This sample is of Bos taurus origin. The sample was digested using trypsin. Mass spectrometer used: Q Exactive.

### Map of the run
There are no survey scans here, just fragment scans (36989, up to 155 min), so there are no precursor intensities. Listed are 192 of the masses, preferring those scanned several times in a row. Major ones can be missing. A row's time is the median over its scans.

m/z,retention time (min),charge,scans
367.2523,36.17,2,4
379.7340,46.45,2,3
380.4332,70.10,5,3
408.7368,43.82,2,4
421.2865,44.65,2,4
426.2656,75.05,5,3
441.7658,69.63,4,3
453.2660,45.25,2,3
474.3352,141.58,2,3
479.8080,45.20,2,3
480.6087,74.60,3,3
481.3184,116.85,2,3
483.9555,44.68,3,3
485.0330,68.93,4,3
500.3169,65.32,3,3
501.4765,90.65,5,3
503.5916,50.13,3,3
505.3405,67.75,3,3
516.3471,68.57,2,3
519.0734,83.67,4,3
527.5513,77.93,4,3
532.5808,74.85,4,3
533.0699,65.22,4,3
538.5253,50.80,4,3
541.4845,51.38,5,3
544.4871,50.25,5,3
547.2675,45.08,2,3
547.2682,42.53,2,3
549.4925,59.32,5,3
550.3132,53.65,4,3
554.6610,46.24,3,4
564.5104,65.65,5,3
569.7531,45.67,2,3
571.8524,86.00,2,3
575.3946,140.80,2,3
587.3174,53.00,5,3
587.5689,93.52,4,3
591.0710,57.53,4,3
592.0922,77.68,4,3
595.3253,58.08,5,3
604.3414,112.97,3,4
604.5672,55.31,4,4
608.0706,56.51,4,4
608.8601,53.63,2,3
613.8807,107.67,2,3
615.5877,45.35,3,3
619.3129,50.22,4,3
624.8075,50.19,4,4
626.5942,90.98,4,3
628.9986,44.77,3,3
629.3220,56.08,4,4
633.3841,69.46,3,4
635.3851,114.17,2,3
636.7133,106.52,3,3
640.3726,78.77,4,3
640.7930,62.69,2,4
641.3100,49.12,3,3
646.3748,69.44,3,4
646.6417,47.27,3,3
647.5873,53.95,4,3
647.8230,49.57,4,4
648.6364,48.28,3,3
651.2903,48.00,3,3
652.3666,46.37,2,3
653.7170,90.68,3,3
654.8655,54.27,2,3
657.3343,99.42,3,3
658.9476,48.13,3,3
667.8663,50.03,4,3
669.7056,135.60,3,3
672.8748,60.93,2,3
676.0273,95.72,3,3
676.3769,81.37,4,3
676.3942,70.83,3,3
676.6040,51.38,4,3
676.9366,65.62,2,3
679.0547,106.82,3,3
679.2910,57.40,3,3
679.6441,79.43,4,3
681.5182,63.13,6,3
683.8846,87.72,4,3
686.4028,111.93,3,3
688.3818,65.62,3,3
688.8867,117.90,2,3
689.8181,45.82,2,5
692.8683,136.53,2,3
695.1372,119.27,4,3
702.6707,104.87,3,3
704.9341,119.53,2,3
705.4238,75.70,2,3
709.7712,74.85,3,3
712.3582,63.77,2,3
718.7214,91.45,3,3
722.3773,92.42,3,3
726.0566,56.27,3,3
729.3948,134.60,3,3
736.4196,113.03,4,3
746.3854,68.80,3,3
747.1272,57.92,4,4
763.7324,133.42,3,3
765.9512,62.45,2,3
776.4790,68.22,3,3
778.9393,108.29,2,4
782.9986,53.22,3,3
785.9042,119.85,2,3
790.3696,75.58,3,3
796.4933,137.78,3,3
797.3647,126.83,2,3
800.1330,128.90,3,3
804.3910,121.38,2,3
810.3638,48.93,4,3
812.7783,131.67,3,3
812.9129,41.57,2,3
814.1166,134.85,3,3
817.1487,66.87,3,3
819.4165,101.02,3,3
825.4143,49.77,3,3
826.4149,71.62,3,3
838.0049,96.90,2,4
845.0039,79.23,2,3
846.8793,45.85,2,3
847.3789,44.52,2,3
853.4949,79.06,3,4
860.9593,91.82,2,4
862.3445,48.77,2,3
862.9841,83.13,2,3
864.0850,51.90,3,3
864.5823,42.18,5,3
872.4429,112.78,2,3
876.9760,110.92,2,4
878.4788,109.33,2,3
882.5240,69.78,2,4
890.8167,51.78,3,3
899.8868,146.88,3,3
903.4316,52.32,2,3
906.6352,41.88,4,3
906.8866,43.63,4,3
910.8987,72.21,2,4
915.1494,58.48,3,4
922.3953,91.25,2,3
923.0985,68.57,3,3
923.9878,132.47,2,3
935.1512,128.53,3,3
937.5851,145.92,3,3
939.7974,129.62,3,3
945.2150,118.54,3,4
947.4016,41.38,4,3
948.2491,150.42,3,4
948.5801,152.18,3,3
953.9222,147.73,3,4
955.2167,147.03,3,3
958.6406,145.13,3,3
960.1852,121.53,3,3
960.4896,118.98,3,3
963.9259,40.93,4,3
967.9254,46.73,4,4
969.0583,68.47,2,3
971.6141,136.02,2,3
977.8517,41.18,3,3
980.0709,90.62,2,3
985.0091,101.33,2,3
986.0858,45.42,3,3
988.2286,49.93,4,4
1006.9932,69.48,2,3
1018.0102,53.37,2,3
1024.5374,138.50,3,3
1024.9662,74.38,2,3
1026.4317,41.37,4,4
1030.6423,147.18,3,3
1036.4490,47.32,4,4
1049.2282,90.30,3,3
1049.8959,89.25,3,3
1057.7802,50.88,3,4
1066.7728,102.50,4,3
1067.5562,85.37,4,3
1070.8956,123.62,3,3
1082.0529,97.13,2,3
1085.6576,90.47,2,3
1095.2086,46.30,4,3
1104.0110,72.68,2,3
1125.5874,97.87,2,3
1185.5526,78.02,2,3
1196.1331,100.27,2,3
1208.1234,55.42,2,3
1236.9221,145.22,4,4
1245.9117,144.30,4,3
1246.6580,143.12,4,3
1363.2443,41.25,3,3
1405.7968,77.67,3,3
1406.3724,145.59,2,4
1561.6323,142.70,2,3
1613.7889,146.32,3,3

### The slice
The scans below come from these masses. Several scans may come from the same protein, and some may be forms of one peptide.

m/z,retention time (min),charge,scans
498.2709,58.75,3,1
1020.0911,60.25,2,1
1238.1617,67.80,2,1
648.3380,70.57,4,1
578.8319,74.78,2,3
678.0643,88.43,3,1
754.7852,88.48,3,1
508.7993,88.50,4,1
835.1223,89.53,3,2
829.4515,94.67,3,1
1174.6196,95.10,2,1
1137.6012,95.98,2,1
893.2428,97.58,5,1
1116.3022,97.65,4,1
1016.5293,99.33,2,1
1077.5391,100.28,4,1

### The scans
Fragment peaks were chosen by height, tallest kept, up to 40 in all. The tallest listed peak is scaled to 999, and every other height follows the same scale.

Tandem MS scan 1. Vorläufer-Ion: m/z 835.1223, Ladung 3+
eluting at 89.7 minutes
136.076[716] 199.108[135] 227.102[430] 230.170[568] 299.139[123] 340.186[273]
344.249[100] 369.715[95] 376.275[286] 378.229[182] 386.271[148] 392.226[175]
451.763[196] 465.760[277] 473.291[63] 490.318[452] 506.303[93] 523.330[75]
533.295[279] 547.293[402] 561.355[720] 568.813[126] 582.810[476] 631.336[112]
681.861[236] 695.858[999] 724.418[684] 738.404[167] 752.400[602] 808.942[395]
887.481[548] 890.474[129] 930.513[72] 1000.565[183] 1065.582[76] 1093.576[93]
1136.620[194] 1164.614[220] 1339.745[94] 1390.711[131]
Top hit: [TMT6plex]-RHPYFYAPELLYYANK[TMT6plex] (prob. 99%)
From: Albumin (ALB, P02769)
Interpreted peaks: immonium Y at 136.076, PE-28 internal at 199.108, PE internal at 227.102, tag ion at 230.170, PEL internal at 340.186, y1 at 376.275, b1 at 386.271, b4^2+ at 392.226, b5^2+ at 465.760, y2-17 at 473.291, y2 at 490.318, b2-17 at 506.303, b2 at 523.330, b6^2+ at 547.293, y3 at 561.355, b7^2+ at 582.810, b8^2+ at 631.336, b9^2+ at 695.858, y4 at 724.418, b10^2+ at 752.400, b11^2+ at 808.942, y5 at 887.481, b12^2+ at 890.474, b5 at 930.513, y6 at 1000.565, a6 at 1065.582, b6 at 1093.576, a7 at 1136.620, b7 at 1164.614, y9 at 1339.745, b9 at 1390.711

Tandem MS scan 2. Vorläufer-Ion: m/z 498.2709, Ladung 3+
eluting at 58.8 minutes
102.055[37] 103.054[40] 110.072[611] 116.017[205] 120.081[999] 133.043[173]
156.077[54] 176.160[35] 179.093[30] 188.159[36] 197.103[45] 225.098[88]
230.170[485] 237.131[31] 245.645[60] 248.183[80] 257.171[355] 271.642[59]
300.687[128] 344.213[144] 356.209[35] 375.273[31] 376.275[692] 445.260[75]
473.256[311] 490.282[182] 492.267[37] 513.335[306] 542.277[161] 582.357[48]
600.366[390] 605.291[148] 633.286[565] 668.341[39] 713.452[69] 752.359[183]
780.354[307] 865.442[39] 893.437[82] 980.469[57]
Top hit: [TMT6plex]-NEC[Carbamidomethyl]FLSHK[TMT6plex] (prob. 99%)
From: Albumin (ALB, P02769)
Interpreted peaks: immonium E at 102.055, immonium H at 110.072, immonium F at 120.081, immonium C(cam) at 133.043, SH-28 internal at 197.103, SH internal at 225.098, tag ion at 230.170, y2^2+ at 257.171, y3^2+ at 300.687, b1 at 344.213, y1 at 376.275, a2 at 445.260, b2 at 473.256, p-18^3+ at 492.267, y2 at 513.335, y3-18 at 582.357, y3 at 600.366, a3 at 605.291, b3 at 633.286, y4 at 713.452, a4 at 752.359, b4 at 780.354, a5 at 865.442, b5 at 893.437, b6 at 980.469

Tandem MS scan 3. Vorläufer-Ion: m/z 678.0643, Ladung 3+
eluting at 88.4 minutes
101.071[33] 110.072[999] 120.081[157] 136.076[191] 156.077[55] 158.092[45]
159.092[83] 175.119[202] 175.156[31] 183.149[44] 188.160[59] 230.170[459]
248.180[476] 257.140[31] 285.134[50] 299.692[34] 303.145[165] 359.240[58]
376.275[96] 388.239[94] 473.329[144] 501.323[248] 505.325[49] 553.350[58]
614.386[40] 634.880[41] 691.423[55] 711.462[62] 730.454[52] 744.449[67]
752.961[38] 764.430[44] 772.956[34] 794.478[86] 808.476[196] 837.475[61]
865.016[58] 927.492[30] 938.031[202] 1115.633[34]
Top hit: [TMT6plex]-KFWGK[TMT6plex]YLYEIAR (prob. 60%); alternatively K[TMT6plex]FWGK[TMT6plex]YLYEIAR (prob. 35%)
From: Albumin (ALB, P02769)
Interpreted peaks for the first candidate: immonium F at 120.081, immonium Y at 136.076, y1-17 at 158.092, immonium W at 159.092, y1 at 175.119, tag ion at 230.170, y3 at 359.240, b5^2+ at 553.350, b6^2+ at 634.880, y6 at 764.430, b8^2+ at 772.956, b9^2+ at 837.475, y7 at 927.492

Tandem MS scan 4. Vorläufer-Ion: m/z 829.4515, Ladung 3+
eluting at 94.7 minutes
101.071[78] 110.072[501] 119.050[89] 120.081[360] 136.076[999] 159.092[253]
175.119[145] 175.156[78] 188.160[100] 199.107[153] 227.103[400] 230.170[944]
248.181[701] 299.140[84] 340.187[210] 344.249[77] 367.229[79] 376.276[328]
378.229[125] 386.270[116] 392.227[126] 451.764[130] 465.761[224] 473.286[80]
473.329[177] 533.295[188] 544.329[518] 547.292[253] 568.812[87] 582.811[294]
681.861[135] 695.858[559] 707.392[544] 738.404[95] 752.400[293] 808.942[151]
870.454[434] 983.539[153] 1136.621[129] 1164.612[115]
Relative to scan 1, this peptide measures about 17.01 Da lighter. Shared peaks include scan 1's b5^2+, b6^2+, b7, b7^2+, b9^2+, b10^2+, b11^2+ and y1. Moved by the same mass: scan 1's y4 to 707.392, y5 to 870.454, y6 to 983.539.
Top hit: [TMT6plex]-RHPYFYAPELLYYAN[Ammonia-loss]K[TMT6plex] (prob. 75%)
From: Albumin (ALB, P02769), if the peptide is right
Interpreted peaks: immonium H at 110.072, immonium F at 120.081, immonium Y at 136.076, PE-28 internal at 199.107, PE internal at 227.103, tag ion at 230.170, PEL internal at 340.187, y1 at 376.276, b1 at 386.270, b4^2+ at 392.227, b5^2+ at 465.761, y3 at 544.329, b6^2+ at 547.292, b7^2+ at 582.811, b9^2+ at 695.858, y4 at 707.392, b10^2+ at 752.400, b11^2+ at 808.942, y5 at 870.454, y6 at 983.539, a7 at 1136.621, b7 at 1164.612

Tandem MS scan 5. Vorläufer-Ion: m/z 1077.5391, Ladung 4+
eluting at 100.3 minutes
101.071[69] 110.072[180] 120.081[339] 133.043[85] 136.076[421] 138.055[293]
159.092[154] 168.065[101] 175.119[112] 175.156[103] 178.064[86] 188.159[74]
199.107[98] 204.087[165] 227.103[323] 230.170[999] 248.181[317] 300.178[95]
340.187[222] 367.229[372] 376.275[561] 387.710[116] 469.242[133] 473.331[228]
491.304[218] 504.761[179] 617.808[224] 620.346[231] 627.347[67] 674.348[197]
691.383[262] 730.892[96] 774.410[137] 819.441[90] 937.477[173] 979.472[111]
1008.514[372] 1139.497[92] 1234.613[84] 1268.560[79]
Top hit: [TMT6plex]-HPYFYAPELLYYANK[TMT6plex]YNGVFQEC[Carbamidomethyl]C[Carbamidomethyl]QAEDK[TMT6plex] as its M+2 isotope (prob. 70%); alternatively [TMT6plex]-HPYFYAPELLYYANK[TMT6plex]YN[Deamidated]GVFQEC[Carbamidomethyl]C[Carbamidomethyl]QAEDK[TMT6plex] as its M+1 isotope (prob. 20%)
From: Albumin (ALB, P02769)
Interpreted peaks for the first candidate: immonium Q at 101.071, immonium H at 110.072, immonium F at 120.081, immonium C(cam) at 133.043, immonium Y at 136.076, PE-28 internal at 199.107, PE internal at 227.103, tag ion at 230.170, PEL internal at 340.187, b1 at 367.229, y1 at 376.275, b4^2+ at 387.710, b5^2+ at 469.242, y2 at 491.304, b6^2+ at 504.761, b8^2+ at 617.808, y3 at 620.346, b3 at 627.347, b9^2+ at 674.348, y4 at 691.383, b10^2+ at 730.892, b4 at 774.410, y5 at 819.441, b5 at 937.477, y6 at 979.472, b6 at 1008.514, y7 at 1139.497, b8 at 1234.613

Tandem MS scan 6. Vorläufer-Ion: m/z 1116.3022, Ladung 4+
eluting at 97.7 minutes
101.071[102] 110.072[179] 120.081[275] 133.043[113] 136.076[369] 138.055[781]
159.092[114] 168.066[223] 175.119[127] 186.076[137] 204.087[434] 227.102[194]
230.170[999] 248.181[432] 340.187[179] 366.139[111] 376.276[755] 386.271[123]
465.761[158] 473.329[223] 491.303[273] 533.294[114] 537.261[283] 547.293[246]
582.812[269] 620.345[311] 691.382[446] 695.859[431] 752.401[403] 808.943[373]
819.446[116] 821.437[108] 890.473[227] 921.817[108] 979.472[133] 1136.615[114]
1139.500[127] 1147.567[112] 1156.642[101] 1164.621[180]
Against scan 1, the neutral mass is about 1958.83 Da heavier. The peaks in common include that scan's b6^2+, b7, b7^2+, b9^2+, b10^2+, b11^2+, b12^2+ and y1.
Top hit: [TMT6plex]-RHPYFYAPELLYYANK[TMT6plex]YN[Deamidated]GVFQEC[Carbamidomethyl]C[Carbamidomethyl]QAEDK[TMT6plex] (prob. 70%); alternatively [TMT6plex]-RHPYFYAPELLYYAN[Deamidated]K[TMT6plex]YNGVFQEC[Carbamidomethyl]C[Carbamidomethyl]QAEDK[TMT6plex] (prob. 10%); alternatively [TMT6plex]-RHPYFYAPELLYYANK[TMT6plex]YNGVFQEC[Carbamidomethyl]C[Carbamidomethyl]QAEDK[TMT6plex] as its M+1 isotope (prob. 5%)
From: Albumin (ALB, P02769)
Interpreted peaks for the first candidate: immonium Q at 101.071, immonium H at 110.072, immonium F at 120.081, immonium C(cam) at 133.043, immonium Y at 136.076, PE internal at 227.102, tag ion at 230.170, PEL internal at 340.187, y1 at 376.276, b1 at 386.271, b5^2+ at 465.761, y2 at 491.303, b6^2+ at 547.293, b7^2+ at 582.812, y3 at 620.345, y4 at 691.382, b9^2+ at 695.859, b10^2+ at 752.401, b11^2+ at 808.943, y5 at 819.446, b12^2+ at 890.473, b18^3+ at 921.817, y6 at 979.472, a7 at 1136.615, y7 at 1139.500, b7 at 1164.621

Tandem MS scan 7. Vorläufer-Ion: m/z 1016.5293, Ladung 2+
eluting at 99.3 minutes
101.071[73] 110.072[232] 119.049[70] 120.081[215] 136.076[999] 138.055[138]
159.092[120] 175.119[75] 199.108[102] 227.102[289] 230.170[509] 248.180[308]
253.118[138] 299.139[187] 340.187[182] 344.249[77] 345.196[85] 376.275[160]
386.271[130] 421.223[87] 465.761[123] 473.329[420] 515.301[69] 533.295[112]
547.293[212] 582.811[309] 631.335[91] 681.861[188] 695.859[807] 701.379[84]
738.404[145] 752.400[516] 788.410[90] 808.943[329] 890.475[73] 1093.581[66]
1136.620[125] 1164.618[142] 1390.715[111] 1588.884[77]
Against scan 1, this peptide measures about 471.30 Da lighter. Recurring here: scan 1's b7, b7^2+, b8^2+, b9, b9^2+, b10^2+, b11^2+ and b12^2+. Moved by the same mass: scan 1's y4 to 253.118 (y2 here).
Top hit: [TMT6plex]-RHPYFYAPELLYYA (prob. 99%)
From: Albumin (ALB, P02769)
Interpreted peaks: immonium H at 110.072, immonium F at 120.081, immonium Y at 136.076, PE-28 internal at 199.108, PE internal at 227.102, tag ion at 230.170, y2 at 253.118, PEL internal at 340.187, b1 at 386.271, b7^2+ at 582.811, b8^2+ at 631.335, b9^2+ at 695.859, b10^2+ at 752.400, b11^2+ at 808.943, b12^2+ at 890.475, b6 at 1093.581, a7 at 1136.620, b7 at 1164.618, b9 at 1390.715

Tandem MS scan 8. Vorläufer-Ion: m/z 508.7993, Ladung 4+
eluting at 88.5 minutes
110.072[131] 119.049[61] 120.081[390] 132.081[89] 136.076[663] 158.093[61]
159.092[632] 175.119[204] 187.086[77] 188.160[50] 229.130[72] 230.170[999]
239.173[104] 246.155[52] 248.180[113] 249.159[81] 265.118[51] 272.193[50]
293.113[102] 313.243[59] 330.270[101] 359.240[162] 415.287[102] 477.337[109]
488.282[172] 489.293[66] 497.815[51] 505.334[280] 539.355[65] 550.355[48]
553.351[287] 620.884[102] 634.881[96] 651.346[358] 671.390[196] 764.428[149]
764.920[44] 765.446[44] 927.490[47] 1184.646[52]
Top hit: K[TMT6plex]FWGK[TMT6plex]YLYEIAR (prob. 60%); alternatively [TMT6plex]-KFWGK[TMT6plex]YLYEIAR (prob. 40%)
From: Albumin (ALB, P02769)
Interpreted peaks for the first candidate: immonium F at 120.081, immonium Y at 136.076, y1-17 at 158.093, immonium W at 159.092, y1 at 175.119, y2-17 at 229.130, tag ion at 230.170, y2 at 246.155, YE-28 internal at 265.118, YE internal at 293.113, a1 at 330.270, y3 at 359.240, GK[TMT6plex] internal at 415.287, a2 at 477.337, y4 at 488.282, b2 at 505.334, b5^2+ at 553.351, b6^2+ at 634.881, y5 at 651.346, y9^2+ at 671.390, y6 at 764.428, y7 at 927.490

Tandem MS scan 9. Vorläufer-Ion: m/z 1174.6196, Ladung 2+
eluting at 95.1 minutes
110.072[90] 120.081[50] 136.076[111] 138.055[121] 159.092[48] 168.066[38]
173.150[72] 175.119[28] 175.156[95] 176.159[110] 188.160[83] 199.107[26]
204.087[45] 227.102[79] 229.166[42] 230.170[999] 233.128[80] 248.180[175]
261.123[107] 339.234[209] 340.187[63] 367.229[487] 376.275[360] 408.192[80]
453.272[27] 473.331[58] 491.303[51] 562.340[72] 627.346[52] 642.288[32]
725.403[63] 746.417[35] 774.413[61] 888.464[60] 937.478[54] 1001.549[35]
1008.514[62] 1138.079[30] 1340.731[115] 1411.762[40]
Top hit: [TMT6plex]-HPYFYAPELLYYAN[Deamidated]K[TMT6plex] (prob. 99%)
From: Albumin (ALB, P02769)
Interpreted peaks: immonium H at 110.072, immonium F at 120.081, immonium Y at 136.076, PE-28 internal at 199.107, PE internal at 227.102, tag ion at 230.170, PY-28 internal at 233.128, PY internal at 261.123, a1 at 339.234, PEL internal at 340.187, b1 at 367.229, y1 at 376.275, PYF internal at 408.192, PELL internal at 453.272, y2 at 491.303, y3 at 562.340, b3 at 627.346, PYFYA internal at 642.288, y4 at 725.403, a4 at 746.417, b4 at 774.413, y5 at 888.464, b5 at 937.478, y6 at 1001.549, b6 at 1008.514, y9 at 1340.731, y10 at 1411.762

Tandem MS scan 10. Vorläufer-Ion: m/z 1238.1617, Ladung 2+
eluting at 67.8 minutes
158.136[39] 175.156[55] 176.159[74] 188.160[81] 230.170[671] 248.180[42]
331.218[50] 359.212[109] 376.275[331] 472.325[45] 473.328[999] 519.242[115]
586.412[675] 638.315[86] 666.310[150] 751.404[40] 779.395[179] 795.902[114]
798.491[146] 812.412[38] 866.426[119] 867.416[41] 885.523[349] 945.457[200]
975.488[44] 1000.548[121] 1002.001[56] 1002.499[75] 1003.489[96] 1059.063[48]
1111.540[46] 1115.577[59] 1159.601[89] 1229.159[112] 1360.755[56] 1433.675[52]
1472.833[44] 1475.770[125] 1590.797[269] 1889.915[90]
Top hit: [TMT6plex]-EC[Carbamidomethyl]FLSHK[TMT6plex]DDSPDLPK[TMT6plex] (prob. 99%)
From: Albumin (ALB, P02769)
Interpreted peaks: tag ion at 230.170, a1 at 331.218, b1 at 359.212, y1 at 376.275, y2 at 473.328, b2 at 519.242, y3 at 586.412, a3 at 638.315, b3 at 666.310, a4 at 751.404, b4 at 779.395, b9^2+ at 795.902, y5 at 798.491, b5 at 866.426, y6 at 885.523, b12^2+ at 945.457, a6 at 975.488, y7 at 1000.548, b13^2+ at 1002.001, b13^2+ iso1 at 1002.499, b6 at 1003.489, y14^2+ at 1059.063, y8 at 1115.577, p-18^2+ at 1229.159, b7 at 1360.755, y9 at 1472.833, b8 at 1475.770, b9 at 1590.797, b12 at 1889.915

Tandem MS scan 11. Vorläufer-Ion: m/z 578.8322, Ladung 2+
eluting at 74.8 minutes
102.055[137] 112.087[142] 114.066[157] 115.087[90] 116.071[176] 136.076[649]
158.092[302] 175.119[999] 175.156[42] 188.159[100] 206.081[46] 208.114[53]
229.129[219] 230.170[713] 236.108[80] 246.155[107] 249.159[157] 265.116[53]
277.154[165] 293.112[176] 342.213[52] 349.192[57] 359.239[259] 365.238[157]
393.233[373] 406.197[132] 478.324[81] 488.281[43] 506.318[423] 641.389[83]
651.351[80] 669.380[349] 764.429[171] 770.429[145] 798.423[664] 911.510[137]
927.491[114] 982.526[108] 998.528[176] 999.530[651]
Top hit: [TMT6plex]-YLYEIAR (prob. 99%)
From: Albumin (ALB, P02769) (or a close relative)
Interpreted peaks: immonium E at 102.055, immonium R-17 at 112.087, immonium Y at 136.076, y1-17 at 158.092, y1 at 175.119, y2-17 at 229.129, tag ion at 230.170, y2 at 246.155, LY-28 internal at 249.159, YE-28 internal at 265.116, LY internal at 277.154, YE internal at 293.112, y3-17 at 342.213, y3 at 359.239, a1 at 365.238, b1 at 393.233, LYE internal at 406.197, a2 at 478.324, y4 at 488.281, b2 at 506.318, a3 at 641.389, y5 at 651.351, b3 at 669.380, y6 at 764.429, a4 at 770.429, b4 at 798.423, b5 at 911.510

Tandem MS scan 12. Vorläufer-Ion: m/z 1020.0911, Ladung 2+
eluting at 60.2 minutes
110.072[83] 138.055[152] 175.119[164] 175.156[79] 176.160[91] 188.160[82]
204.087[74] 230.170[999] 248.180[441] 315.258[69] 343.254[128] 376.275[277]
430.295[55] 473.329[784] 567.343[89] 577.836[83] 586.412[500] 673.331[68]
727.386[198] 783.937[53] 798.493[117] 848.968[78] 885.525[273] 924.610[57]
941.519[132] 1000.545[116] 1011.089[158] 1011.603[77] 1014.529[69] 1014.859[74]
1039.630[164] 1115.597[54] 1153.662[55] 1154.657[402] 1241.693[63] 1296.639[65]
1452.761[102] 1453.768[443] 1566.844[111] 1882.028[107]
Relative to scan 10, this peptide measures about 436.14 Da lighter. The peaks in common include that scan's y1, y2, y3, y5, y6 and y7. Shifted by that mass: that scan's b4 to 343.254 (b1 here), b6 to 567.343 (b3 here), b7 to 924.610 (b4 here), b8 to 1039.630 (b5 here), b9 to 1154.657 (b6 here).
Top hit: [TMT6plex]-LSHK[TMT6plex]DDSPDLPK[TMT6plex] (prob. 99%)
From: Albumin (ALB, P02769)
Interpreted peaks: immonium H at 110.072, tag ion at 230.170, a1 at 315.258, b1 at 343.254, y1 at 376.275, y2 at 473.329, b3 at 567.343, b6^2+ at 577.836, y3 at 586.412, b9^2+ at 727.386, b10^2+ at 783.937, y5 at 798.493, y11^2+ at 848.968, y6 at 885.525, b4 at 924.610, y7 at 1000.545, p-18^2+ at 1011.089, b5 at 1039.630, b6 at 1154.657, b7 at 1241.693, b9 at 1453.768, b10 at 1566.844

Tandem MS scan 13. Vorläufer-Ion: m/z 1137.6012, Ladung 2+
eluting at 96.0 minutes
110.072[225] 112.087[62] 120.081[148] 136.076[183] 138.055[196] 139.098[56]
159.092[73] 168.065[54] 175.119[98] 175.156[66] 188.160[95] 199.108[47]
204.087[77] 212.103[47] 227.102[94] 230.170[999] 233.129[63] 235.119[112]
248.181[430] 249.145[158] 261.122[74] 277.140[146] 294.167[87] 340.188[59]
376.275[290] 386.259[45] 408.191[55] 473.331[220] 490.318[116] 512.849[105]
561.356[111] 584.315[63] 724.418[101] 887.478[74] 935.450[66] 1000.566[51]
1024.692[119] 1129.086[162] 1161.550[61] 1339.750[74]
Relative to scan 1, this peptide measures about 229.16 Da lighter. The peaks in common include scan 1's y1, y2, y3, y4, y5, y6 and y9. Shifted by that mass: scan 1's b2 to 294.167, b7 to 935.450, b9 to 1161.550.
Top hit: RHPYFYAPELLYYANK[TMT6plex] (prob. 99%)
From: Albumin (ALB, P02769)
Interpreted peaks: immonium H at 110.072, immonium R-17 at 112.087, immonium F at 120.081, immonium Y at 136.076, tag ion at 230.170, b2-17 at 277.140, b2 at 294.167, PEL internal at 340.188, y1 at 376.275, PYF internal at 408.191, y2 at 490.318, y3 at 561.356, y4 at 724.418, y5 at 887.478, b7 at 935.450, y6 at 1000.566, p-17^2+ at 1129.086, b9 at 1161.550, y9 at 1339.750

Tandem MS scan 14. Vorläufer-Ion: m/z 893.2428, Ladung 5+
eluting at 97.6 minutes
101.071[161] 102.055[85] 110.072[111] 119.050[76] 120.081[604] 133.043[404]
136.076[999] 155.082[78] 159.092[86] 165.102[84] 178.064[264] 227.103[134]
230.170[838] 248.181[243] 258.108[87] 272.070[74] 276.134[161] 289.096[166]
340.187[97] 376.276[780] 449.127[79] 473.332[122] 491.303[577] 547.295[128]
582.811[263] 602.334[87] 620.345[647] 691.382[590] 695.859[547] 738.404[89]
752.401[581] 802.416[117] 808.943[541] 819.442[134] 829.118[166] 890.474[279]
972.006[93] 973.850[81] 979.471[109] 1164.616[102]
Relative to scan 1, the neutral mass is about 1958.83 Da heavier. The peaks in common include scan 1's b6^2+, b7, b7^2+, b9^2+, b10^2+, b11^2+, b12^2+ and y1.
Top hit: [TMT6plex]-RHPYFYAPELLYYANK[TMT6plex]YN[Deamidated]GVFQEC[Carbamidomethyl]C[Carbamidomethyl]QAEDK[TMT6plex] (prob. 70%); alternatively [TMT6plex]-RHPYFYAPELLYYAN[Deamidated]K[TMT6plex]YNGVFQEC[Carbamidomethyl]C[Carbamidomethyl]QAEDK[TMT6plex] (prob. 10%); alternatively [TMT6plex]-RHPYFYAPELLYYANK[TMT6plex]YNGVFQEC[Carbamidomethyl]C[Carbamidomethyl]QAEDK[TMT6plex] as its M+1 isotope (prob. 5%)
From: Albumin (ALB, P02769)
Interpreted peaks for the first candidate: immonium Q at 101.071, immonium E at 102.055, immonium H at 110.072, immonium F at 120.081, immonium C(cam) at 133.043, immonium Y at 136.076, PE internal at 227.103, tag ion at 230.170, QE internal at 258.108, FQ internal at 276.134, C[Carbamidomethyl]Q internal at 289.096, PEL internal at 340.187, y1 at 376.276, C[Carbamidomethyl]C[Carbamidomethyl]Q internal at 449.127, y2 at 491.303, b6^2+ at 547.295, b7^2+ at 582.811, y3-18 at 602.334, y3 at 620.345, y4 at 691.382, b9^2+ at 695.859, b10^2+ at 752.401, y5-17 at 802.416, b11^2+ at 808.943, y5 at 819.442, b16^3+ at 829.118, b12^2+ at 890.474, b13^2+ at 972.006, b20^3+ at 973.850, y6 at 979.471, b7 at 1164.616

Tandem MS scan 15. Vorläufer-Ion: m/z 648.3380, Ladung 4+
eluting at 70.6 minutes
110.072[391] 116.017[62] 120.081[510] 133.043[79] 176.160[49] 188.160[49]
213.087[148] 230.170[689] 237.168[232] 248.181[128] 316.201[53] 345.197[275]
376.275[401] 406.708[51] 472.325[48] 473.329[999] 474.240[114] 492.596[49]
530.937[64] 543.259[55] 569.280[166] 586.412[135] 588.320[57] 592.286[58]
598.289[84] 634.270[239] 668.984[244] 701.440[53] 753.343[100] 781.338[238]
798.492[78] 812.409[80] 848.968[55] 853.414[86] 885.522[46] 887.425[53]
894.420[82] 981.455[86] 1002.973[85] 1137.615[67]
Against scan 10, the neutral mass is about 115.01 Da heavier. The peaks in common include scan 10's y1, y2, y3, y5 and y6. Shifted by that mass, divided by the ion's charge: that scan's b2 to 634.270 (b3 here), b3 to 781.338 (b4 here), b4 to 894.420 (b5 here), b5 to 981.455 (b6 here), b9^2+ to 853.414 (b10^2+ here).
Top hit: [TMT6plex]-N[Deamidated]EC[Carbamidomethyl]FLSHK[TMT6plex]DDSPDLPK[TMT6plex] (prob. 99%)
From: Albumin (ALB, P02769)
Interpreted peaks: immonium H at 110.072, immonium F at 120.081, immonium C(cam) at 133.043, PD internal at 213.087, tag ion at 230.170, y2^2+ at 237.168, b1 at 345.197, y1 at 376.275, y2 at 473.329, b2 at 474.240, b8^3+ at 492.596, b9^3+ at 530.937, b10^3+ at 569.280, y3 at 586.412, K[TMT6plex]DD internal at 588.320, b11^3+ at 598.289, b3 at 634.270, b13^3+ at 668.984, y4 at 701.440, a4 at 753.343, b4 at 781.338, y5 at 798.492, y11^2+ at 848.968, b10^2+ at 853.414, y6 at 885.522, b5 at 894.420, b6 at 981.455, b13^2+ at 1002.973

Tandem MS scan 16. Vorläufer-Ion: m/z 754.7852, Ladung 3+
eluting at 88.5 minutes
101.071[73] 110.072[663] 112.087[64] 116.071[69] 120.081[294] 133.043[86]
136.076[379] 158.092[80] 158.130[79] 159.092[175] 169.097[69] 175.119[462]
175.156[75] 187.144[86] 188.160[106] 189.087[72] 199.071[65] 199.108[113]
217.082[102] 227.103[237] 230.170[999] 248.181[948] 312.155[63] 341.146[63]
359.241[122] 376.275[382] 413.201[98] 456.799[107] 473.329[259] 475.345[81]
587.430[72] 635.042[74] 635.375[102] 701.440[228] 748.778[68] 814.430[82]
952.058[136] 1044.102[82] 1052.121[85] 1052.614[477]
Top hit: [TMT6plex]-K[TMT6plex]FWGK[TMT6plex]YLYEIAR as its M+1 isotope (prob. 45%)
From: Albumin (ALB, P02769), if the peptide is right
Interpreted peaks: immonium R-17 at 112.087, immonium F at 120.081, immonium Y at 136.076, y1-17 at 158.092, immonium W at 159.092, y1 at 175.119, tag ion at 230.170, y3 at 359.241, b1 at 587.430, p-17^3+ at 748.778, b9^2+ at 952.058, b11^2+ at 1044.102

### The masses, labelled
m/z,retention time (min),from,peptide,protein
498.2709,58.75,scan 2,[TMT6plex]-NEC[Carbamidomethyl]FLSHK[TMT6plex],ALB
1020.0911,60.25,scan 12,[TMT6plex]-LSHK[TMT6plex]DDSPDLPK[TMT6plex],ALB
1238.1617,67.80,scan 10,[TMT6plex]-EC[Carbamidomethyl]FLSHK[TMT6plex]DDSPDLPK[TMT6plex],ALB
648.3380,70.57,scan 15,[TMT6plex]-N[Deamidated]EC[Carbamidomethyl]FLSHK[TMT6plex]DDSPDLPK[TMT6plex],ALB
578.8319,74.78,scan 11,[TMT6plex]-YLYEIAR,ALB (or a close relative)
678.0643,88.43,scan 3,[TMT6plex]-KFWGK[TMT6plex]YLYEIAR (site uncertain),ALB
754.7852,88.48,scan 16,[TMT6plex]-K[TMT6plex]FWGK[TMT6plex]YLYEIAR as its M+1 isotope (only a guess),"ALB, if the peptide is right"
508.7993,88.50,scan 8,K[TMT6plex]FWGK[TMT6plex]YLYEIAR (site uncertain),ALB
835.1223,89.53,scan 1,[TMT6plex]-RHPYFYAPELLYYANK[TMT6plex],ALB
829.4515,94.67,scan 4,[TMT6plex]-RHPYFYAPELLYYAN[Ammonia-loss]K[TMT6plex] (uncertain),"ALB, if the peptide is right"
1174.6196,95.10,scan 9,[TMT6plex]-HPYFYAPELLYYAN[Deamidated]K[TMT6plex],ALB
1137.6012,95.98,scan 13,RHPYFYAPELLYYANK[TMT6plex],ALB
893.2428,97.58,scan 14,[TMT6plex]-RHPYFYAPELLYYANK[TMT6plex]YN[Deamidated]GVFQEC[Carbamidomethyl]C[Carbamidomethyl]QAEDK[TMT6plex] (modification uncertain),ALB
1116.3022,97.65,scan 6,[TMT6plex]-RHPYFYAPELLYYANK[TMT6plex]YN[Deamidated]GVFQEC[Carbamidomethyl]C[Carbamidomethyl]QAEDK[TMT6plex] (modification uncertain),ALB
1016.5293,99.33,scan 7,[TMT6plex]-RHPYFYAPELLYYA,ALB
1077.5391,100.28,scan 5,[TMT6plex]-HPYFYAPELLYYANK[TMT6plex]YNGVFQEC[Carbamidomethyl]C[Carbamidomethyl]QAEDK[TMT6plex] as its M+2 isotope (uncertain),ALB

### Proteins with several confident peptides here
- Scans 1, 2, 3, 5, 6, 7, 8, 9, 10, 11, 12, 13, 14 and 15: 11 peptides of Albumin (ALB, P02769). These scans cover residues 123-138 and 156-197 of its 607 residues. 1 of the peptides could also come from a close relative. Scans 4 and 16 may belong here too.